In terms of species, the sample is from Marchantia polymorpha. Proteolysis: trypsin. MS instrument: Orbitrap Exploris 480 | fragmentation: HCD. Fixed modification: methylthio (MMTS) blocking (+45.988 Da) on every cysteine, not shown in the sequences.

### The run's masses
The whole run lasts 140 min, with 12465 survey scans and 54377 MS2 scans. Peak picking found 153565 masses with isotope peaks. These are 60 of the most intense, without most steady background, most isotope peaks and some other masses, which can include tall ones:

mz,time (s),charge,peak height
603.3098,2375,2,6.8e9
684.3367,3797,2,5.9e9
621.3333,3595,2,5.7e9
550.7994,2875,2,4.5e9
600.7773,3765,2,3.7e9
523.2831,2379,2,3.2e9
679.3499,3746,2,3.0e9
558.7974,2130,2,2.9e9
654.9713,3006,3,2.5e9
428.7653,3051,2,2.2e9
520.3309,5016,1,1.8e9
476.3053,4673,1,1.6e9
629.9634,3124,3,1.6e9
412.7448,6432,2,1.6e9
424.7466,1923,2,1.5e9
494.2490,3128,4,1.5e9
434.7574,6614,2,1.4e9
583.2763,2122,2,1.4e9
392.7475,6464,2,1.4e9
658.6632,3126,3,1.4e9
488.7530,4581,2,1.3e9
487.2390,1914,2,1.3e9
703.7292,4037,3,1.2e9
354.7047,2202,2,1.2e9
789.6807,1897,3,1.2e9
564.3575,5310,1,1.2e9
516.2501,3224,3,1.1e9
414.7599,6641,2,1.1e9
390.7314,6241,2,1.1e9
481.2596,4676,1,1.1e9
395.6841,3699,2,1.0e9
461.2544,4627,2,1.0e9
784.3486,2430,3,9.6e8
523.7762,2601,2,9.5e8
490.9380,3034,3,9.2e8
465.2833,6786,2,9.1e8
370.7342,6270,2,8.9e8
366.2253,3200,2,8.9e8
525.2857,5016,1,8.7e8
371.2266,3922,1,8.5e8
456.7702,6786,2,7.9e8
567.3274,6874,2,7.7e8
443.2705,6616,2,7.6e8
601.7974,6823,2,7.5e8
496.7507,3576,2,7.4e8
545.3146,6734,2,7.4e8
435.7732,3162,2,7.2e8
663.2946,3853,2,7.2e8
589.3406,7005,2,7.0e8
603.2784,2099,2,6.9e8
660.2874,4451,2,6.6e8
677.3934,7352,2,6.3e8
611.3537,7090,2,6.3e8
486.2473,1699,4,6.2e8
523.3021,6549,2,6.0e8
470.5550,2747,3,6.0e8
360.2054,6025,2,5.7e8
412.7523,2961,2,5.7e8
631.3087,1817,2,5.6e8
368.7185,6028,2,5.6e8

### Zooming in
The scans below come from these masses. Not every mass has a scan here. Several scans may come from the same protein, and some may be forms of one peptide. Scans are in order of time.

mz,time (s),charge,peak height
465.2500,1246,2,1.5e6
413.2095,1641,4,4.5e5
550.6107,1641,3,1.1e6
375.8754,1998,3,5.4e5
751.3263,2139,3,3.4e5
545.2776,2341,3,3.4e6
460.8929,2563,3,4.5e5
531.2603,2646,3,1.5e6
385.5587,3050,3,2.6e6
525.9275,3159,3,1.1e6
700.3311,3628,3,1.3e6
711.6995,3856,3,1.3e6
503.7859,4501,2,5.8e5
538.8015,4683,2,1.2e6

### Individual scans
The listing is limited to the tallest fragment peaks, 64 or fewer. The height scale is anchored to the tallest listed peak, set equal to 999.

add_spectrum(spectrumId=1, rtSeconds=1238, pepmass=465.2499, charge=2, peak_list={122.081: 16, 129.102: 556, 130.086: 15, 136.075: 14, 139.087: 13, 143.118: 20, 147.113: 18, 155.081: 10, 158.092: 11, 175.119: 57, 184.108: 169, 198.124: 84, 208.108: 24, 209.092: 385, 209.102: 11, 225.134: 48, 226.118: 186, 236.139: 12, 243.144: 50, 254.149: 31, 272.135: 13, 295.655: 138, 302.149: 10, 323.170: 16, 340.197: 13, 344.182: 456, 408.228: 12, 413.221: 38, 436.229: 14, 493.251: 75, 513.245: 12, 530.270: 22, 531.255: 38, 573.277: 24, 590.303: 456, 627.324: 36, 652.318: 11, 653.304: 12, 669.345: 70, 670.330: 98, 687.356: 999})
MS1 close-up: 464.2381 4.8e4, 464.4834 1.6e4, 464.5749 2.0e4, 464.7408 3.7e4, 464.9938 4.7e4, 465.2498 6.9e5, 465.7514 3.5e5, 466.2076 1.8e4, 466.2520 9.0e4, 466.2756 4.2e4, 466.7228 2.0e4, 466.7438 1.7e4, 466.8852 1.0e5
Peptide: NKPPGFNR
Probability correct: 0.99
Could also be: none
Source protein: Mechanosensitive ion channel MscS domain-containing protein (AXG93_1774s1370, A0A176W1U8)
Peak assignments: int. PG (155.081) | y1-NH3 (158.092) | y1 (175.119) | b2-H2O (225.134) | b2-NH3 (226.118) | b2 (243.144) | y2-NH3 (272.135) | y5++ (295.655) | int. PGF (302.149) | b3-NH3 (323.170) | b3 (340.197) | y6++ (344.182) | y7++ (408.228) | y3 (436.229) | y4 (493.251) | int. PPGFN (513.245) | y5-NH3 (573.277) | y5 (590.303) | y6-NH3 (670.330) | y6 (687.356)

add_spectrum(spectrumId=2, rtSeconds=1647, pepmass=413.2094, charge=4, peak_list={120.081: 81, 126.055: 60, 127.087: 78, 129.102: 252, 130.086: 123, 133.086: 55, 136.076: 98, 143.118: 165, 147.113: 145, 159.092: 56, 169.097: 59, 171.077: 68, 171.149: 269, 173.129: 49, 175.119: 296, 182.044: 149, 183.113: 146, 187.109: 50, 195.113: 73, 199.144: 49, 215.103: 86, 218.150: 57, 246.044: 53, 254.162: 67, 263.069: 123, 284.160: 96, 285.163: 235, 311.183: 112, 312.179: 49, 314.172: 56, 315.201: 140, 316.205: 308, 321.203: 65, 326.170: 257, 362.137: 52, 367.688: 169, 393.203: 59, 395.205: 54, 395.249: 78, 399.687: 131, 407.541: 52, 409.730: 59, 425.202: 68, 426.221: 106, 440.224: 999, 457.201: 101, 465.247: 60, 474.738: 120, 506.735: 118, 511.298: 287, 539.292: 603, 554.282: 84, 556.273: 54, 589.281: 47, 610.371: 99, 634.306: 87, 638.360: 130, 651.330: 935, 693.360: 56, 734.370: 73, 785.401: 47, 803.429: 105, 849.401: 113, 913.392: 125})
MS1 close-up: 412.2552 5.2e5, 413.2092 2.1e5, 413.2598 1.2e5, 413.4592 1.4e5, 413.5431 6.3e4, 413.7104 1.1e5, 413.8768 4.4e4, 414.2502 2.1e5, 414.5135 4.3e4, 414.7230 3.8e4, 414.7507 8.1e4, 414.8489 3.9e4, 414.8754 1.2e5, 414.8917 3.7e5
Peptide: RPGEVVVDM(ox)PQNHR
Probability correct: 0.99
Could also be: none
Source protein: Mechanosensitive ion channel MscS domain-containing protein (AXG93_1774s1370, A0A176W1U8)
Peak assignments: int. VV-CO (171.149) | y1 (175.119) | int. VD-CO (187.109) | int. VV (199.144) | int. VD (215.103) | b2 (254.162) | int. DM(ox) (263.069) | b3 (311.183) | y2 (312.179) | int. VVD (314.172) | y5++ (326.170) | int. VDM(ox) (362.137) | y6-CH4SO++ (367.688) | y6++ (399.687) | y7-CH4SO++ (425.202) | y3 (426.221) | b4 (440.224) | y7++ (457.201) | y8-CH4SO++ (474.738) | y8++ (506.735) | a5 (511.298) | b5 (539.292) | y4 (554.282) | y9++ (556.273) | a6 (610.371) | y5-NH3 (634.306) | b6 (638.360) | y5 (651.330) | y6-CH4SO (734.370) | y7-CH4SO (849.401) | y7 (913.392)

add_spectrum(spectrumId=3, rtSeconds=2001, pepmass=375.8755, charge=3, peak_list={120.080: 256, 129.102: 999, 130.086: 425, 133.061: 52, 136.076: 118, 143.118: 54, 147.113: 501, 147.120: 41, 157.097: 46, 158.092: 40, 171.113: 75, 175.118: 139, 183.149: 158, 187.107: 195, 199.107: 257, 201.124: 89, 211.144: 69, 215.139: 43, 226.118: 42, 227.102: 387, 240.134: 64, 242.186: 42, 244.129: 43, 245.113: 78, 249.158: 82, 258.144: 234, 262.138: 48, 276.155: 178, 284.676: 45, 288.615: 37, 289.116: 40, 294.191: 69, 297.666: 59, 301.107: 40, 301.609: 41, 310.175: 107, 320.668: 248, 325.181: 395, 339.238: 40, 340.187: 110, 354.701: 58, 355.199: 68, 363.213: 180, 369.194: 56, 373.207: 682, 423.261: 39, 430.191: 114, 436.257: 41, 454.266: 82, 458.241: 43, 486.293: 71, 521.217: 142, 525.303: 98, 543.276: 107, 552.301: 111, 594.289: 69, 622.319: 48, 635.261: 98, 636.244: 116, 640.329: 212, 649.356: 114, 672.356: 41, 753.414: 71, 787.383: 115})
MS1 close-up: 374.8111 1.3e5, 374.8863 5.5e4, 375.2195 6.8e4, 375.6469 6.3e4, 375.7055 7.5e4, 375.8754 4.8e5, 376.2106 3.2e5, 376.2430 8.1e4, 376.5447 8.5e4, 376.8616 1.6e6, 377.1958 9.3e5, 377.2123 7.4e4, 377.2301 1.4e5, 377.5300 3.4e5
Peptide: PLKDADLPEK
Probability correct: 0.99
Could also be: none
Source protein: Mechanosensitive ion channel MscS domain-containing protein (AXG93_1774s1370, A0A176W1U8)
Peak assignments: y1-H2O (129.102) | y1-NH3 (130.086) | y1 (147.113) | a2 (183.149) | y3++ (187.107) | int. PE-CO (199.107) | b2 (211.144) | int. PE (227.102) | int. LK (242.186) | int. KD (244.129) | y2-H2O (258.144) | y2 (276.155) | b6++ (320.668) | b3 (339.238) | int. LPE (340.187) | y3-H2O (355.199) | y3 (373.207) | int. KDAD (430.191) | b4-H2O (436.257) | b4 (454.266) | y8++ (458.241) | y4 (486.293) | b5 (525.303) | b6-H2O (622.319) | b6 (640.329) | y6 (672.356) | b7 (753.414) | y7 (787.383)

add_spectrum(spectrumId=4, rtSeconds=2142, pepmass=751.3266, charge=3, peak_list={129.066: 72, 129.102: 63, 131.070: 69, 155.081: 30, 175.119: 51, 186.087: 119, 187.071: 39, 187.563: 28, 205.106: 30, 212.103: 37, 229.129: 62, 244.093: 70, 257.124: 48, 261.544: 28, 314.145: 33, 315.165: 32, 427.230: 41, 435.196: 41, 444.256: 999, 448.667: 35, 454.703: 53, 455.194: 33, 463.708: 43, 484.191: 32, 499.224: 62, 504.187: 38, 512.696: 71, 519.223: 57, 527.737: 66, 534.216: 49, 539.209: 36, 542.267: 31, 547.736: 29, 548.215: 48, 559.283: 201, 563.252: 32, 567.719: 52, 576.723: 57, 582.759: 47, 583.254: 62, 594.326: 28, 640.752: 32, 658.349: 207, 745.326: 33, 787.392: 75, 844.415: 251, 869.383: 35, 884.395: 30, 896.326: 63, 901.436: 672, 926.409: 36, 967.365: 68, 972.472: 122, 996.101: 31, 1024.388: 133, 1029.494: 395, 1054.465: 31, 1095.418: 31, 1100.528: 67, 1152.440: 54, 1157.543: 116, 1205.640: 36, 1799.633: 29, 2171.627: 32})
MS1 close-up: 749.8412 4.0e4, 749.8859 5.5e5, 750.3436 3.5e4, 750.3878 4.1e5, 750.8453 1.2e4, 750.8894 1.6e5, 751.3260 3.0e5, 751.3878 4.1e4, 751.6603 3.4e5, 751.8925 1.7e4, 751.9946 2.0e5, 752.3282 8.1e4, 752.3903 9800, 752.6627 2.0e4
Peptide: KNSS(ph)NGGGGGAGAGAGAGGEVDPTAR
Probability correct: 0.50
Could also be: KNS(ph)SNGGGGGAGAGAGAGGEVDPTAR (confidence 0.45)
Positional isomers that this scan does not fully resolve.
Source protein: Mechanosensitive ion channel MscS domain-containing protein (AXG93_1774s1370, A0A176W1U8)
Peak assignments (top candidate): int. GA (129.066) | y1 (175.119) | int. GGA (186.087) | int. GE (187.071) | y2-NH3 (229.129) | int. GGE (244.093) | b5-H3PO4++ (257.124) | b7-H3PO4++ (314.145) | y4-NH3 (427.230) | b11-H3PO4++ (435.196) | y4 (444.256) | b10++ (448.667) | b12-H3PO4++ (463.708) | b13-H3PO4++ (499.224) | b12-NH3++ (504.187) | b12++ (512.696) | b14-H3PO4++ (527.737) | b13-H2O++ (539.209) | b13++ (548.215) | y5 (559.283) | b15-H3PO4++ (563.252) | b14-H2O++ (567.719) | b14++ (576.723) | b16++ (640.752) | y6 (658.349) | prec-H2O+++ (745.326) | y7 (787.392) | y8 (844.415) | b11-H3PO4 (869.383) | b10 (896.326) | y9 (901.436) | b12-H3PO4 (926.409) | b11 (967.365) | y10 (972.472) | b12 (1024.388) | y11 (1029.494) | b14-H3PO4 (1054.465) | b13 (1095.418) | y12 (1100.528) | b14 (1152.440) | y13 (1157.543)

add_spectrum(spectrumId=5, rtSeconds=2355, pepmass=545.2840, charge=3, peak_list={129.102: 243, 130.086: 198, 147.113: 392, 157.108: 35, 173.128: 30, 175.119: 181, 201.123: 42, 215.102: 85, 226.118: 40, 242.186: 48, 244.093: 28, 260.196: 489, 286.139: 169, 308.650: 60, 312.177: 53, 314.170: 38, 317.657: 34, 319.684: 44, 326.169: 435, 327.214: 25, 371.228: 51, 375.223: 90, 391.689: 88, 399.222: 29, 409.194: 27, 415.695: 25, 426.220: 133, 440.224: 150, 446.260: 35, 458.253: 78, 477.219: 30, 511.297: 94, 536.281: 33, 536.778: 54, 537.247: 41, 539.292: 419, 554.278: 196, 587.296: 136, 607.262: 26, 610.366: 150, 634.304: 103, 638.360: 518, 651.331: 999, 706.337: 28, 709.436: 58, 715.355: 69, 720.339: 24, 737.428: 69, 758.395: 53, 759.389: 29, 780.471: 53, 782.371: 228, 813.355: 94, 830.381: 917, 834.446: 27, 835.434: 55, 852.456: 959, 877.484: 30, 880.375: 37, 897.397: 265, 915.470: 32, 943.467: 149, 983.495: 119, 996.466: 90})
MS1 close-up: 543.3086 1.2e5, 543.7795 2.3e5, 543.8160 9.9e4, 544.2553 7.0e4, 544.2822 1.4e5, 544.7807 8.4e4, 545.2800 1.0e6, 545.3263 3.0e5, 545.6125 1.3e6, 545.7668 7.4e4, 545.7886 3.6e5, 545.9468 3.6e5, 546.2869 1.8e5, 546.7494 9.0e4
Compared with scan 2, this peptide measures about 15.98 Da lighter. The peaks in common include scan 2's b5, b6, y1, y2, y3, y4, y5 and y5++. Moved by the same mass, divided by the ion's charge: scan 2's y6++ to 391.689, y7 to 897.397.
Peptide: RPGEVVVDMPQNHR
Probability correct: 0.90
Could also be: none
Source protein: Mechanosensitive ion channel MscS domain-containing protein (AXG93_1774s1370, A0A176W1U8)
Peak assignments: y1-H2O (157.108) | y1 (175.119) | int. VD (215.102) | int. PQ (226.118) | int. GEV (286.139) | y2 (312.177) | int. VVD (314.170) | y5-NH3++ (317.657) | b6++ (319.684) | y5++ (326.169) | y6++ (391.689) | y3-NH3 (409.194) | y3 (426.220) | b4 (440.224) | int. PQNH (477.219) | a5 (511.297) | y4-NH3 (537.247) | b5 (539.292) | y4 (554.278) | a6 (610.366) | y5-NH3 (634.304) | b6 (638.360) | y5 (651.331) | a7 (709.436) | b7 (737.428) | y6 (782.371) | b8-H2O (834.446) | b8-NH3 (835.434) | b8 (852.456) | y7-NH3 (880.375) | y7 (897.397) | b9 (983.495) | y8 (996.466)

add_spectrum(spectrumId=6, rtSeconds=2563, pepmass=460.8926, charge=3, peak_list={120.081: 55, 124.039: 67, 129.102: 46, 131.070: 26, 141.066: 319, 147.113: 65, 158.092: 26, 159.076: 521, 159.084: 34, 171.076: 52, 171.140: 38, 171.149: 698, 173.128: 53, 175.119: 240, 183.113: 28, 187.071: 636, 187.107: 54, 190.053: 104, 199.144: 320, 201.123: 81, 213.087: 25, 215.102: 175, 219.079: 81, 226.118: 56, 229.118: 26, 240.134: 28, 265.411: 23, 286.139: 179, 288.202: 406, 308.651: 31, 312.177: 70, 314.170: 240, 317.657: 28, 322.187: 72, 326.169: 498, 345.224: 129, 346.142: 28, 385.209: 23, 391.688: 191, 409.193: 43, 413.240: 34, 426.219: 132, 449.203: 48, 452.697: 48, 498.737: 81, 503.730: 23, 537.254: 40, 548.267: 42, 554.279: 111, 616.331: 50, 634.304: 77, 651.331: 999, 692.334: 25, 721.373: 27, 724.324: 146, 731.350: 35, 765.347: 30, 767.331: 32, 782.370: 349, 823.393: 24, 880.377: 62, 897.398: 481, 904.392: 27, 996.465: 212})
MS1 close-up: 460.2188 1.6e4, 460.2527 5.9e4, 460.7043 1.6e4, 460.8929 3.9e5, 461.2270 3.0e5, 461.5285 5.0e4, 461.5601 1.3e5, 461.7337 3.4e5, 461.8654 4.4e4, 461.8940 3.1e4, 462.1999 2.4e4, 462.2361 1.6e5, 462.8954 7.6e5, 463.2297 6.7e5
Against scan 5, the neutral mass is about 253.17 Da lighter. The peaks in common include scan 5's y3, y4, y5, y5++, y6, y6++, y7 and y8.
Peptide: GEVVVDMPQNHR
Probability correct: 0.99
Could also be: none
Source protein: Mechanosensitive ion channel MscS domain-containing protein (AXG93_1774s1370, A0A176W1U8)
Peak assignments: y1-NH3 (158.092) | a2 (159.076) | int. VV-CO (171.149) | y1 (175.119) | b2 (187.071) | int. VD-CO (187.107) | int. VV (199.144) | int. EV-CO (201.123) | int. VD (215.102) | int. PQ (226.118) | int. EV (229.118) | b3 (286.139) | y2 (312.177) | int. VVD (314.170) | y5-NH3++ (317.657) | y5++ (326.169) | int. VDM (346.142) | b4 (385.209) | y6++ (391.688) | y3-NH3 (409.193) | int. VVVD (413.240) | y3 (426.219) | y7++ (449.203) | y8++ (498.737) | y4-NH3 (537.254) | y9++ (548.267) | y4 (554.279) | y5-NH3 (634.304) | y5 (651.331) | y6-NH3 (765.347) | y6 (782.370) | y7-NH3 (880.377) | y7 (897.398) | y8 (996.465)

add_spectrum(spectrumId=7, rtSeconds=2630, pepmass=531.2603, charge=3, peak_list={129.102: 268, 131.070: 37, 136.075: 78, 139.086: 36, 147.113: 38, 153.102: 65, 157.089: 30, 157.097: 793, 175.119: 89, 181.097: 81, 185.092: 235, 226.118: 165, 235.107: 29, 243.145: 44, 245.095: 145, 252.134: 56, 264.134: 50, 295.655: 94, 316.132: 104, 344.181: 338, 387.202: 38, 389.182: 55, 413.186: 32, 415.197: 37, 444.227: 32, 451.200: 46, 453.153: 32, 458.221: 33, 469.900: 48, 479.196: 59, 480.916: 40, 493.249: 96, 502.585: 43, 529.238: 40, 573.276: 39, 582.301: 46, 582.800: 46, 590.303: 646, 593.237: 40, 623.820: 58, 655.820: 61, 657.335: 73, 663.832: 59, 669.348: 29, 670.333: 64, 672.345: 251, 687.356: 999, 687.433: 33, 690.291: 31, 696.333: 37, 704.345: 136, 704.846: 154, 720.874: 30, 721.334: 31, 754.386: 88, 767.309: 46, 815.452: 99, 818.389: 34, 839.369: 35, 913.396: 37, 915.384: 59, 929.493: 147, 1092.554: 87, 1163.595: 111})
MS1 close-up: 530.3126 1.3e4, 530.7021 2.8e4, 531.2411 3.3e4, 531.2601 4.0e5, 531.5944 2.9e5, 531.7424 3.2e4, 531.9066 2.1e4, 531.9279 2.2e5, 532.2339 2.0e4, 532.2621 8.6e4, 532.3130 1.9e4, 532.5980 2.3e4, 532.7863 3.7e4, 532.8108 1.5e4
Relative to scan 1, the neutral mass is about 662.27 Da heavier. Recurring here: scan 1's y1, y4, y5, y5++, y6 and y6++.
Peptide: SPPM(ox)AYNKPPGFNR
Probability correct: 0.99
Could also be: none
Source protein: Mechanosensitive ion channel MscS domain-containing protein (AXG93_1774s1370, A0A176W1U8)
Peak assignments: immonium Y (136.075) | a2 (157.097) | y1 (175.119) | b2 (185.092) | int. AY (235.107) | int. NK (243.145) | int. PM(ox) (245.095) | int. PPG (252.134) | b3-H2O (264.134) | y5++ (295.655) | int. PM(ox)A (316.132) | y6++ (344.181) | int. PPM(ox)A (413.186) | y12+++ (469.900) | int. PM(ox)AY (479.196) | y4 (493.249) | y5-NH3 (573.276) | y10++ (582.301) | y10++ isotope (582.800) | y5 (590.303) | int. PM(ox)AYN (593.237) | y11-CH4SO++ (623.820) | y11++ (655.820) | y6-NH3 (670.333) | y12-CH4SO++ (672.345) | y6 (687.356) | int. PPM(ox)AYN (690.291) | y12++ (704.345) | y12++ isotope (704.846) | int. PM(ox)AYNK (721.334) | y7 (815.452) | y8 (929.493) | y9 (1092.554) | y10 (1163.595)

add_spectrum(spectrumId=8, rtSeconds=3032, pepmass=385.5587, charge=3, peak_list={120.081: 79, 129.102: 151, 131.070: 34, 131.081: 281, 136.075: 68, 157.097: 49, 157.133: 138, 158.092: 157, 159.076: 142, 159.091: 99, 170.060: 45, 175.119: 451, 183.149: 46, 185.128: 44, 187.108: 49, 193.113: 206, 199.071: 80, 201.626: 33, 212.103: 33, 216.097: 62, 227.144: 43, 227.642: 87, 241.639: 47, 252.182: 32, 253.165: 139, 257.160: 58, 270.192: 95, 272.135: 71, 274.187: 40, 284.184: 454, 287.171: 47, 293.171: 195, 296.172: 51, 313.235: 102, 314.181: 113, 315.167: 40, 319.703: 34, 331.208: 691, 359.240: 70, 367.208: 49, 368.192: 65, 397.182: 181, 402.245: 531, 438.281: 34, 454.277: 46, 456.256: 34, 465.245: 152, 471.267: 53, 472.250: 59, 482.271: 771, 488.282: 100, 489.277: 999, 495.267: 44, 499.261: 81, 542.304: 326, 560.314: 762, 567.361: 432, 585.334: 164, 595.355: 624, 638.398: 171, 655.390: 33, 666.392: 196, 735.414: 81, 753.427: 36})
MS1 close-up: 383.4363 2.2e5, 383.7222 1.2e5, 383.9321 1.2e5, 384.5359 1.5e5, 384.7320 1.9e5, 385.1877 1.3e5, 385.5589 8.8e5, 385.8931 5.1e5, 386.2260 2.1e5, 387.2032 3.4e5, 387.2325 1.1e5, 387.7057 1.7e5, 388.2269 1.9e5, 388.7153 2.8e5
Peptide: LRDPLASAGVR
Probability correct: 0.99
Could also be: none
Source protein: Mechanosensitive ion channel MscS domain-containing protein (AXG93_1774s1370, A0A176W1U8)
Peak assignments: int. GV-CO (129.102) | int. AS-CO (131.081) | int. GV (157.097) | int. LA-CO (157.133) | y1-NH3 (158.092) | int. AS (159.076) | y1 (175.119) | int. LA (185.128) | b3++ (193.113) | y4++ (201.626) | int. SAG (216.097) | b4++ (241.639) | b2-H2O (252.182) | b2-NH3 (253.165) | y2-NH3 (257.160) | b2 (270.192) | int. RD (272.135) | y2 (274.187) | y3-NH3 (314.181) | int. SAGV (315.167) | y3 (331.208) | b3-H2O (367.208) | b3-NH3 (368.192) | y4 (402.245) | a4 (454.277) | b4-NH3 (465.245) | y5-H2O (471.267) | y5-NH3 (472.250) | b4 (482.271) | y5 (489.277) | y6-H2O (542.304) | y6 (560.314) | a5 (567.361) | b5 (595.355) | a6 (638.398) | y7-H2O (655.390) | b6 (666.392) | b7-H2O (735.414) | b7 (753.427)

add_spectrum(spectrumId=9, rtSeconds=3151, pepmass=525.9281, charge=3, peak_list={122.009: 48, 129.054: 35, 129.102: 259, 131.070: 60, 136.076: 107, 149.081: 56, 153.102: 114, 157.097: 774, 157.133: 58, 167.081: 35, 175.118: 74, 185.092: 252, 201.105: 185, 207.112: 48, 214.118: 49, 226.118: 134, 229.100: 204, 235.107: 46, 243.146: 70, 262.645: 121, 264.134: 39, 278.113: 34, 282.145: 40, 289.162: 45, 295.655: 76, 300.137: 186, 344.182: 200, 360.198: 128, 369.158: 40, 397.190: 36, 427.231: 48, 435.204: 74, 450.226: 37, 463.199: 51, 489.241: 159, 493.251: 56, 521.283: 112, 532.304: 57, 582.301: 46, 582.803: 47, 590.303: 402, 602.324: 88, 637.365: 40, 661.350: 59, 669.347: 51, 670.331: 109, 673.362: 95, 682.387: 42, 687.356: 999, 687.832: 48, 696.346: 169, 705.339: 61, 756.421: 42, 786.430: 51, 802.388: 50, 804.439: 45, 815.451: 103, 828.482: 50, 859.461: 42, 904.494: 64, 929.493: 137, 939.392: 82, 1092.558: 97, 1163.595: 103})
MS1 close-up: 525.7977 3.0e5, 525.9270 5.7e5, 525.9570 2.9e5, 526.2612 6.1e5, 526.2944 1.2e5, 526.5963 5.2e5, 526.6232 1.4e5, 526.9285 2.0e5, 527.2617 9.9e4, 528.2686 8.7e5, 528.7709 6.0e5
Against scan 7, the neutral mass is about 16.00 Da lighter. The peaks in common include that scan's y5++, y6, y6++, y7, y8, y9, y10 and y10++. Shifted by that mass, divided by the ion's charge: scan 7's y12++ to 696.346.
Peptide: SPPMAYNKPPGFNR
Probability correct: 0.99
Could also be: none
Source protein: Mechanosensitive ion channel MscS domain-containing protein (AXG93_1774s1370, A0A176W1U8)
Peak assignments: immonium Y (136.076) | a2 (157.097) | b2-H2O (167.081) | y1 (175.118) | b2 (185.092) | int. PM-CO (201.105) | int. AY-CO (207.112) | int. PM (229.100) | int. AY (235.107) | int. NK (243.146) | b3-H2O (264.134) | int. YN (278.113) | b3 (282.145) | y2 (289.162) | y5++ (295.655) | int. PMA (300.137) | y6++ (344.182) | int. PPMA (397.190) | int. PMAY (463.199) | y4 (493.251) | y10++ (582.301) | y10++ isotope (582.803) | y5 (590.303) | y6-NH3 (670.331) | y6 (687.356) | y12-NH3++ (687.832) | y12++ (696.346) | int. PMAYNK (705.339) | y7 (815.451) | y8 (929.493) | y9 (1092.558) | y10 (1163.595)

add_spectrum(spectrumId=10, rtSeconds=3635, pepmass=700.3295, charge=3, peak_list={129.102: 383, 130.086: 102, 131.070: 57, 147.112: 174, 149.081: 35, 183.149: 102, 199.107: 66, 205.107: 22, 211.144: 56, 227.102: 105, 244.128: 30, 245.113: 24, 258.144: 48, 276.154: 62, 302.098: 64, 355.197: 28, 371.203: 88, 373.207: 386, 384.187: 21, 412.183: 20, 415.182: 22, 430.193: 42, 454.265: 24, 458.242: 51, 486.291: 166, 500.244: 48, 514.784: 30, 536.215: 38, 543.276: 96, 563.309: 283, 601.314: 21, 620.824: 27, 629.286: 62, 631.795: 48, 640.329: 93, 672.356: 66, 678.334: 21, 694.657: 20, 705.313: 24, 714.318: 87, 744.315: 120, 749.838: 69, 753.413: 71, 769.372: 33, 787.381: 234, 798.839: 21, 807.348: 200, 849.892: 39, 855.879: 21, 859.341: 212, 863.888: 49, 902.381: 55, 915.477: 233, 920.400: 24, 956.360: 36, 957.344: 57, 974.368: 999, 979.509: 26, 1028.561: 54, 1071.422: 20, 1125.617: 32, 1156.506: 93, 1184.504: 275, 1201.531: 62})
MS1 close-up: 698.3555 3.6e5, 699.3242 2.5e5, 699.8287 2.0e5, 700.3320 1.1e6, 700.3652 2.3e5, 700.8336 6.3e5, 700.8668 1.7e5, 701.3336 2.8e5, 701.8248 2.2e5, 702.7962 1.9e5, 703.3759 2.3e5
Relative to scan 3, this peptide measures about 973.36 Da heavier. The peaks in common include scan 3's y1, y2, y3, y4, y6, y7 and y8++. Moved by the same mass, divided by the ion's charge: that scan's b2 to 1184.504 (b10 here), b6++ to 807.348 (b14++ here).
Peptide: RVDEEDDDPLKDADLPEK
Probability correct: 0.99
Could also be: none
Source protein: Mechanosensitive ion channel MscS domain-containing protein (AXG93_1774s1370, A0A176W1U8)
Peak assignments: y1-H2O (129.102) | y1-NH3 (130.086) | y1 (147.112) | int. PL-CO (183.149) | int. PE-CO (199.107) | int. PL (211.144) | int. PE (227.102) | int. KD (244.128) | y2-H2O (258.144) | y2 (276.154) | int. DAD (302.098) | y3-H2O (355.197) | b3 (371.203) | y3 (373.207) | int. DADL (415.182) | int. KDAD (430.193) | int. DPLK (454.265) | y8++ (458.242) | y4 (486.291) | b4 (500.244) | y9++ (514.784) | b9++ (536.215) | y10++ (563.309) | y5 (601.314) | y11++ (620.824) | b5 (629.286) | int. PLKDAD (640.329) | y6 (672.356) | y12++ (678.334) | prec-NH3+++ (694.657) | b12-H2O++ (705.313) | b12++ (714.318) | b6 (744.315) | b13++ (749.838) | y7-H2O (769.372) | y7 (787.381) | b14-NH3++ (798.839) | b14++ (807.348) | y15-H2O++ (855.879) | b7 (859.341) | b15++ (863.888) | y8 (915.477) | b8-H2O (956.360) | b8-NH3 (957.344) | b8 (974.368) | y9 (1028.561) | b9 (1071.422) | y10 (1125.617) | a10 (1156.506) | b10 (1184.504)

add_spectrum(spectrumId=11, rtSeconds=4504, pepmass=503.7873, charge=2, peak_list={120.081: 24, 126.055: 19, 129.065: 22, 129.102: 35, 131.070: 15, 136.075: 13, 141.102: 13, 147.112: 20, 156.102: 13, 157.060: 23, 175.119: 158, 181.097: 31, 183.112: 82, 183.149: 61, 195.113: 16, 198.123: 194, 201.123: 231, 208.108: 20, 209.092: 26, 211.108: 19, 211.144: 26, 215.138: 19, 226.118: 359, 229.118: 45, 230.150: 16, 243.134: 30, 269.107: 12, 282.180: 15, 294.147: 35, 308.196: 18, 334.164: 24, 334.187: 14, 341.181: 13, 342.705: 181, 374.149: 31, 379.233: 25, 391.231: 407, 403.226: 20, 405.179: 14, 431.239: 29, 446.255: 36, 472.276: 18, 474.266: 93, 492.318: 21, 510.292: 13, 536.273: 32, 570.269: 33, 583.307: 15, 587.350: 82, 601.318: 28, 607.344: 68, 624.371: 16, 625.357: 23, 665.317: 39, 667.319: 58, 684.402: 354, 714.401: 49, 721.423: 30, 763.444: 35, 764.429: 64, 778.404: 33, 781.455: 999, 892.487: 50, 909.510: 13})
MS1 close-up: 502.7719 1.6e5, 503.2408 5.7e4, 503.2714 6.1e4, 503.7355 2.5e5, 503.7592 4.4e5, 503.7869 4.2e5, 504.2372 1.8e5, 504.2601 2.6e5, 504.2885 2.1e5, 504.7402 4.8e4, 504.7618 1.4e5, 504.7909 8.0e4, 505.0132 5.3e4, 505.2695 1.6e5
Peptide: PQPPIALDR
Probability correct: 0.99
Could also be: none
Source protein: Mechanosensitive ion channel MscS domain-containing protein (AXG93_1774s1370, A0A176W1U8)
Peak assignments: y1 (175.119) | int. PI-CO (183.149) | int. PP (195.113) | a2 (198.123) | int. LD-CO (201.123) | b2-H2O (208.108) | b2-NH3 (209.092) | int. PI (211.144) | b2 (226.118) | int. LD (229.118) | int. PIA (282.180) | int. PPI (308.196) | y6++ (342.705) | int. PPIA (379.233) | y7++ (391.231) | y3 (403.226) | y8-H2O++ (446.255) | y4 (474.266) | int. PPIAL (492.318) | int. PIALD (510.292) | y5 (587.350) | int. PPIALD (607.344) | y6 (684.402) | y7-H2O (763.444) | y7-NH3 (764.429) | y7 (781.455) | y8-NH3 (892.487) | y8 (909.510)

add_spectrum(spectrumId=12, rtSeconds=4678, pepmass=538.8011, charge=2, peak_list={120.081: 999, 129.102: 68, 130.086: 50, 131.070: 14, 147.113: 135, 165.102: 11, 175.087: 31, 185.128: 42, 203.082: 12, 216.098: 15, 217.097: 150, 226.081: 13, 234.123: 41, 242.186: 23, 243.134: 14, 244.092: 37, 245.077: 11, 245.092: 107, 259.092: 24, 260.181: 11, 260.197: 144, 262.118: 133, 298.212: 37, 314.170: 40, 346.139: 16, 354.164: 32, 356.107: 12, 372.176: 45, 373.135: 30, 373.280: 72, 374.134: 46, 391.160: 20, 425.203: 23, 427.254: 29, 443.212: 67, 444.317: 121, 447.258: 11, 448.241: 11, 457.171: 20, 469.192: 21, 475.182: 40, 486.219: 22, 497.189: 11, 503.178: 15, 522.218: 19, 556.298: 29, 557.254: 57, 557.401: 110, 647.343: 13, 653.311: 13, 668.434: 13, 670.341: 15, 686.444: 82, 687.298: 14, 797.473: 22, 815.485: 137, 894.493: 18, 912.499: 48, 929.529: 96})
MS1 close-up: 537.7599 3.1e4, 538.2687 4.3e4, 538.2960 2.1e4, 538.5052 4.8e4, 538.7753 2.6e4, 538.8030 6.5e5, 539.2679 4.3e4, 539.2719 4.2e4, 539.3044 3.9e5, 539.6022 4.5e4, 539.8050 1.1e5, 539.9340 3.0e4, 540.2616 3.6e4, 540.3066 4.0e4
Peptide: FNEEIAILK
Probability correct: 0.99
Could also be: none
Source protein: Mechanosensitive ion channel MscS domain-containing protein (AXG93_1774s1370, A0A176W1U8)
Peak assignments: immonium F (120.081) | y1-H2O (129.102) | y1-NH3 (130.086) | y1 (147.113) | int. IA (185.128) | int. NE-CO (216.098) | int. NE-H2O (226.081) | a2 (234.123) | y2-H2O (242.186) | int. EI (243.134) | int. NE (244.092) | b2-NH3 (245.092) | int. EE (259.092) | y2 (260.197) | b2 (262.118) | int. IAI (298.212) | int. EIA (314.170) | int. EEI-H2O (354.164) | int. EEI (372.176) | int. NEE (373.135) | y3 (373.280) | b3-NH3 (374.134) | b3 (391.160) | int. EIAI (427.254) | int. EEIA (443.212) | y4 (444.317) | int. NEEI (486.219) | b4-NH3 (503.178) | y5 (557.401) | y6-H2O (668.434) | y6 (686.444) | b6-NH3 (687.298) | y7-H2O (797.473) | y7 (815.485) | y8 (929.529)

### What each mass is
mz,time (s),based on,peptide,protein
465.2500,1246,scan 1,NKPPGFNR,Mechanosensitive ion channel MscS domain-containing protein (A0A176W1U8)
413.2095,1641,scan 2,RPGEVVVDM(ox)PQNHR,Mechanosensitive ion channel MscS domain-containing protein (A0A176W1U8)
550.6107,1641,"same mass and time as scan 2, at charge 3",RPGEVVVDM(ox)PQNHR,Mechanosensitive ion channel MscS domain-containing protein (A0A176W1U8)
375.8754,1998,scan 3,PLKDADLPEK,Mechanosensitive ion channel MscS domain-containing protein (A0A176W1U8)
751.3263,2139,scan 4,KNSS(ph)NGGGGGAGAGAGAGGEVDPTAR (site uncertain),Mechanosensitive ion channel MscS domain-containing protein (A0A176W1U8)
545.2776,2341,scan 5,RPGEVVVDMPQNHR,Mechanosensitive ion channel MscS domain-containing protein (A0A176W1U8)
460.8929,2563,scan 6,GEVVVDMPQNHR,Mechanosensitive ion channel MscS domain-containing protein (A0A176W1U8)
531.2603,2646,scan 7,SPPM(ox)AYNKPPGFNR,Mechanosensitive ion channel MscS domain-containing protein (A0A176W1U8)
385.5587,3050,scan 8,LRDPLASAGVR,Mechanosensitive ion channel MscS domain-containing protein (A0A176W1U8)
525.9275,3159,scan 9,SPPMAYNKPPGFNR,Mechanosensitive ion channel MscS domain-containing protein (A0A176W1U8)
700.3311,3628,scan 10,RVDEEDDDPLKDADLPEK,Mechanosensitive ion channel MscS domain-containing protein (A0A176W1U8)
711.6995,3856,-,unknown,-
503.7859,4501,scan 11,PQPPIALDR,Mechanosensitive ion channel MscS domain-containing protein (A0A176W1U8)
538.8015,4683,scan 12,FNEEIAILK,Mechanosensitive ion channel MscS domain-containing protein (A0A176W1U8)

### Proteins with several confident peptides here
- Scans 1, 2, 3, 4, 5, 6, 7, 8, 9, 10, 11 and 12: 10 peptides of Mechanosensitive ion channel MscS domain-containing protein (AXG93_1774s1370, A0A176W1U8). These scans cover residues 323-347, 379-427, 470-487 and 678-686 of its 1121 residues.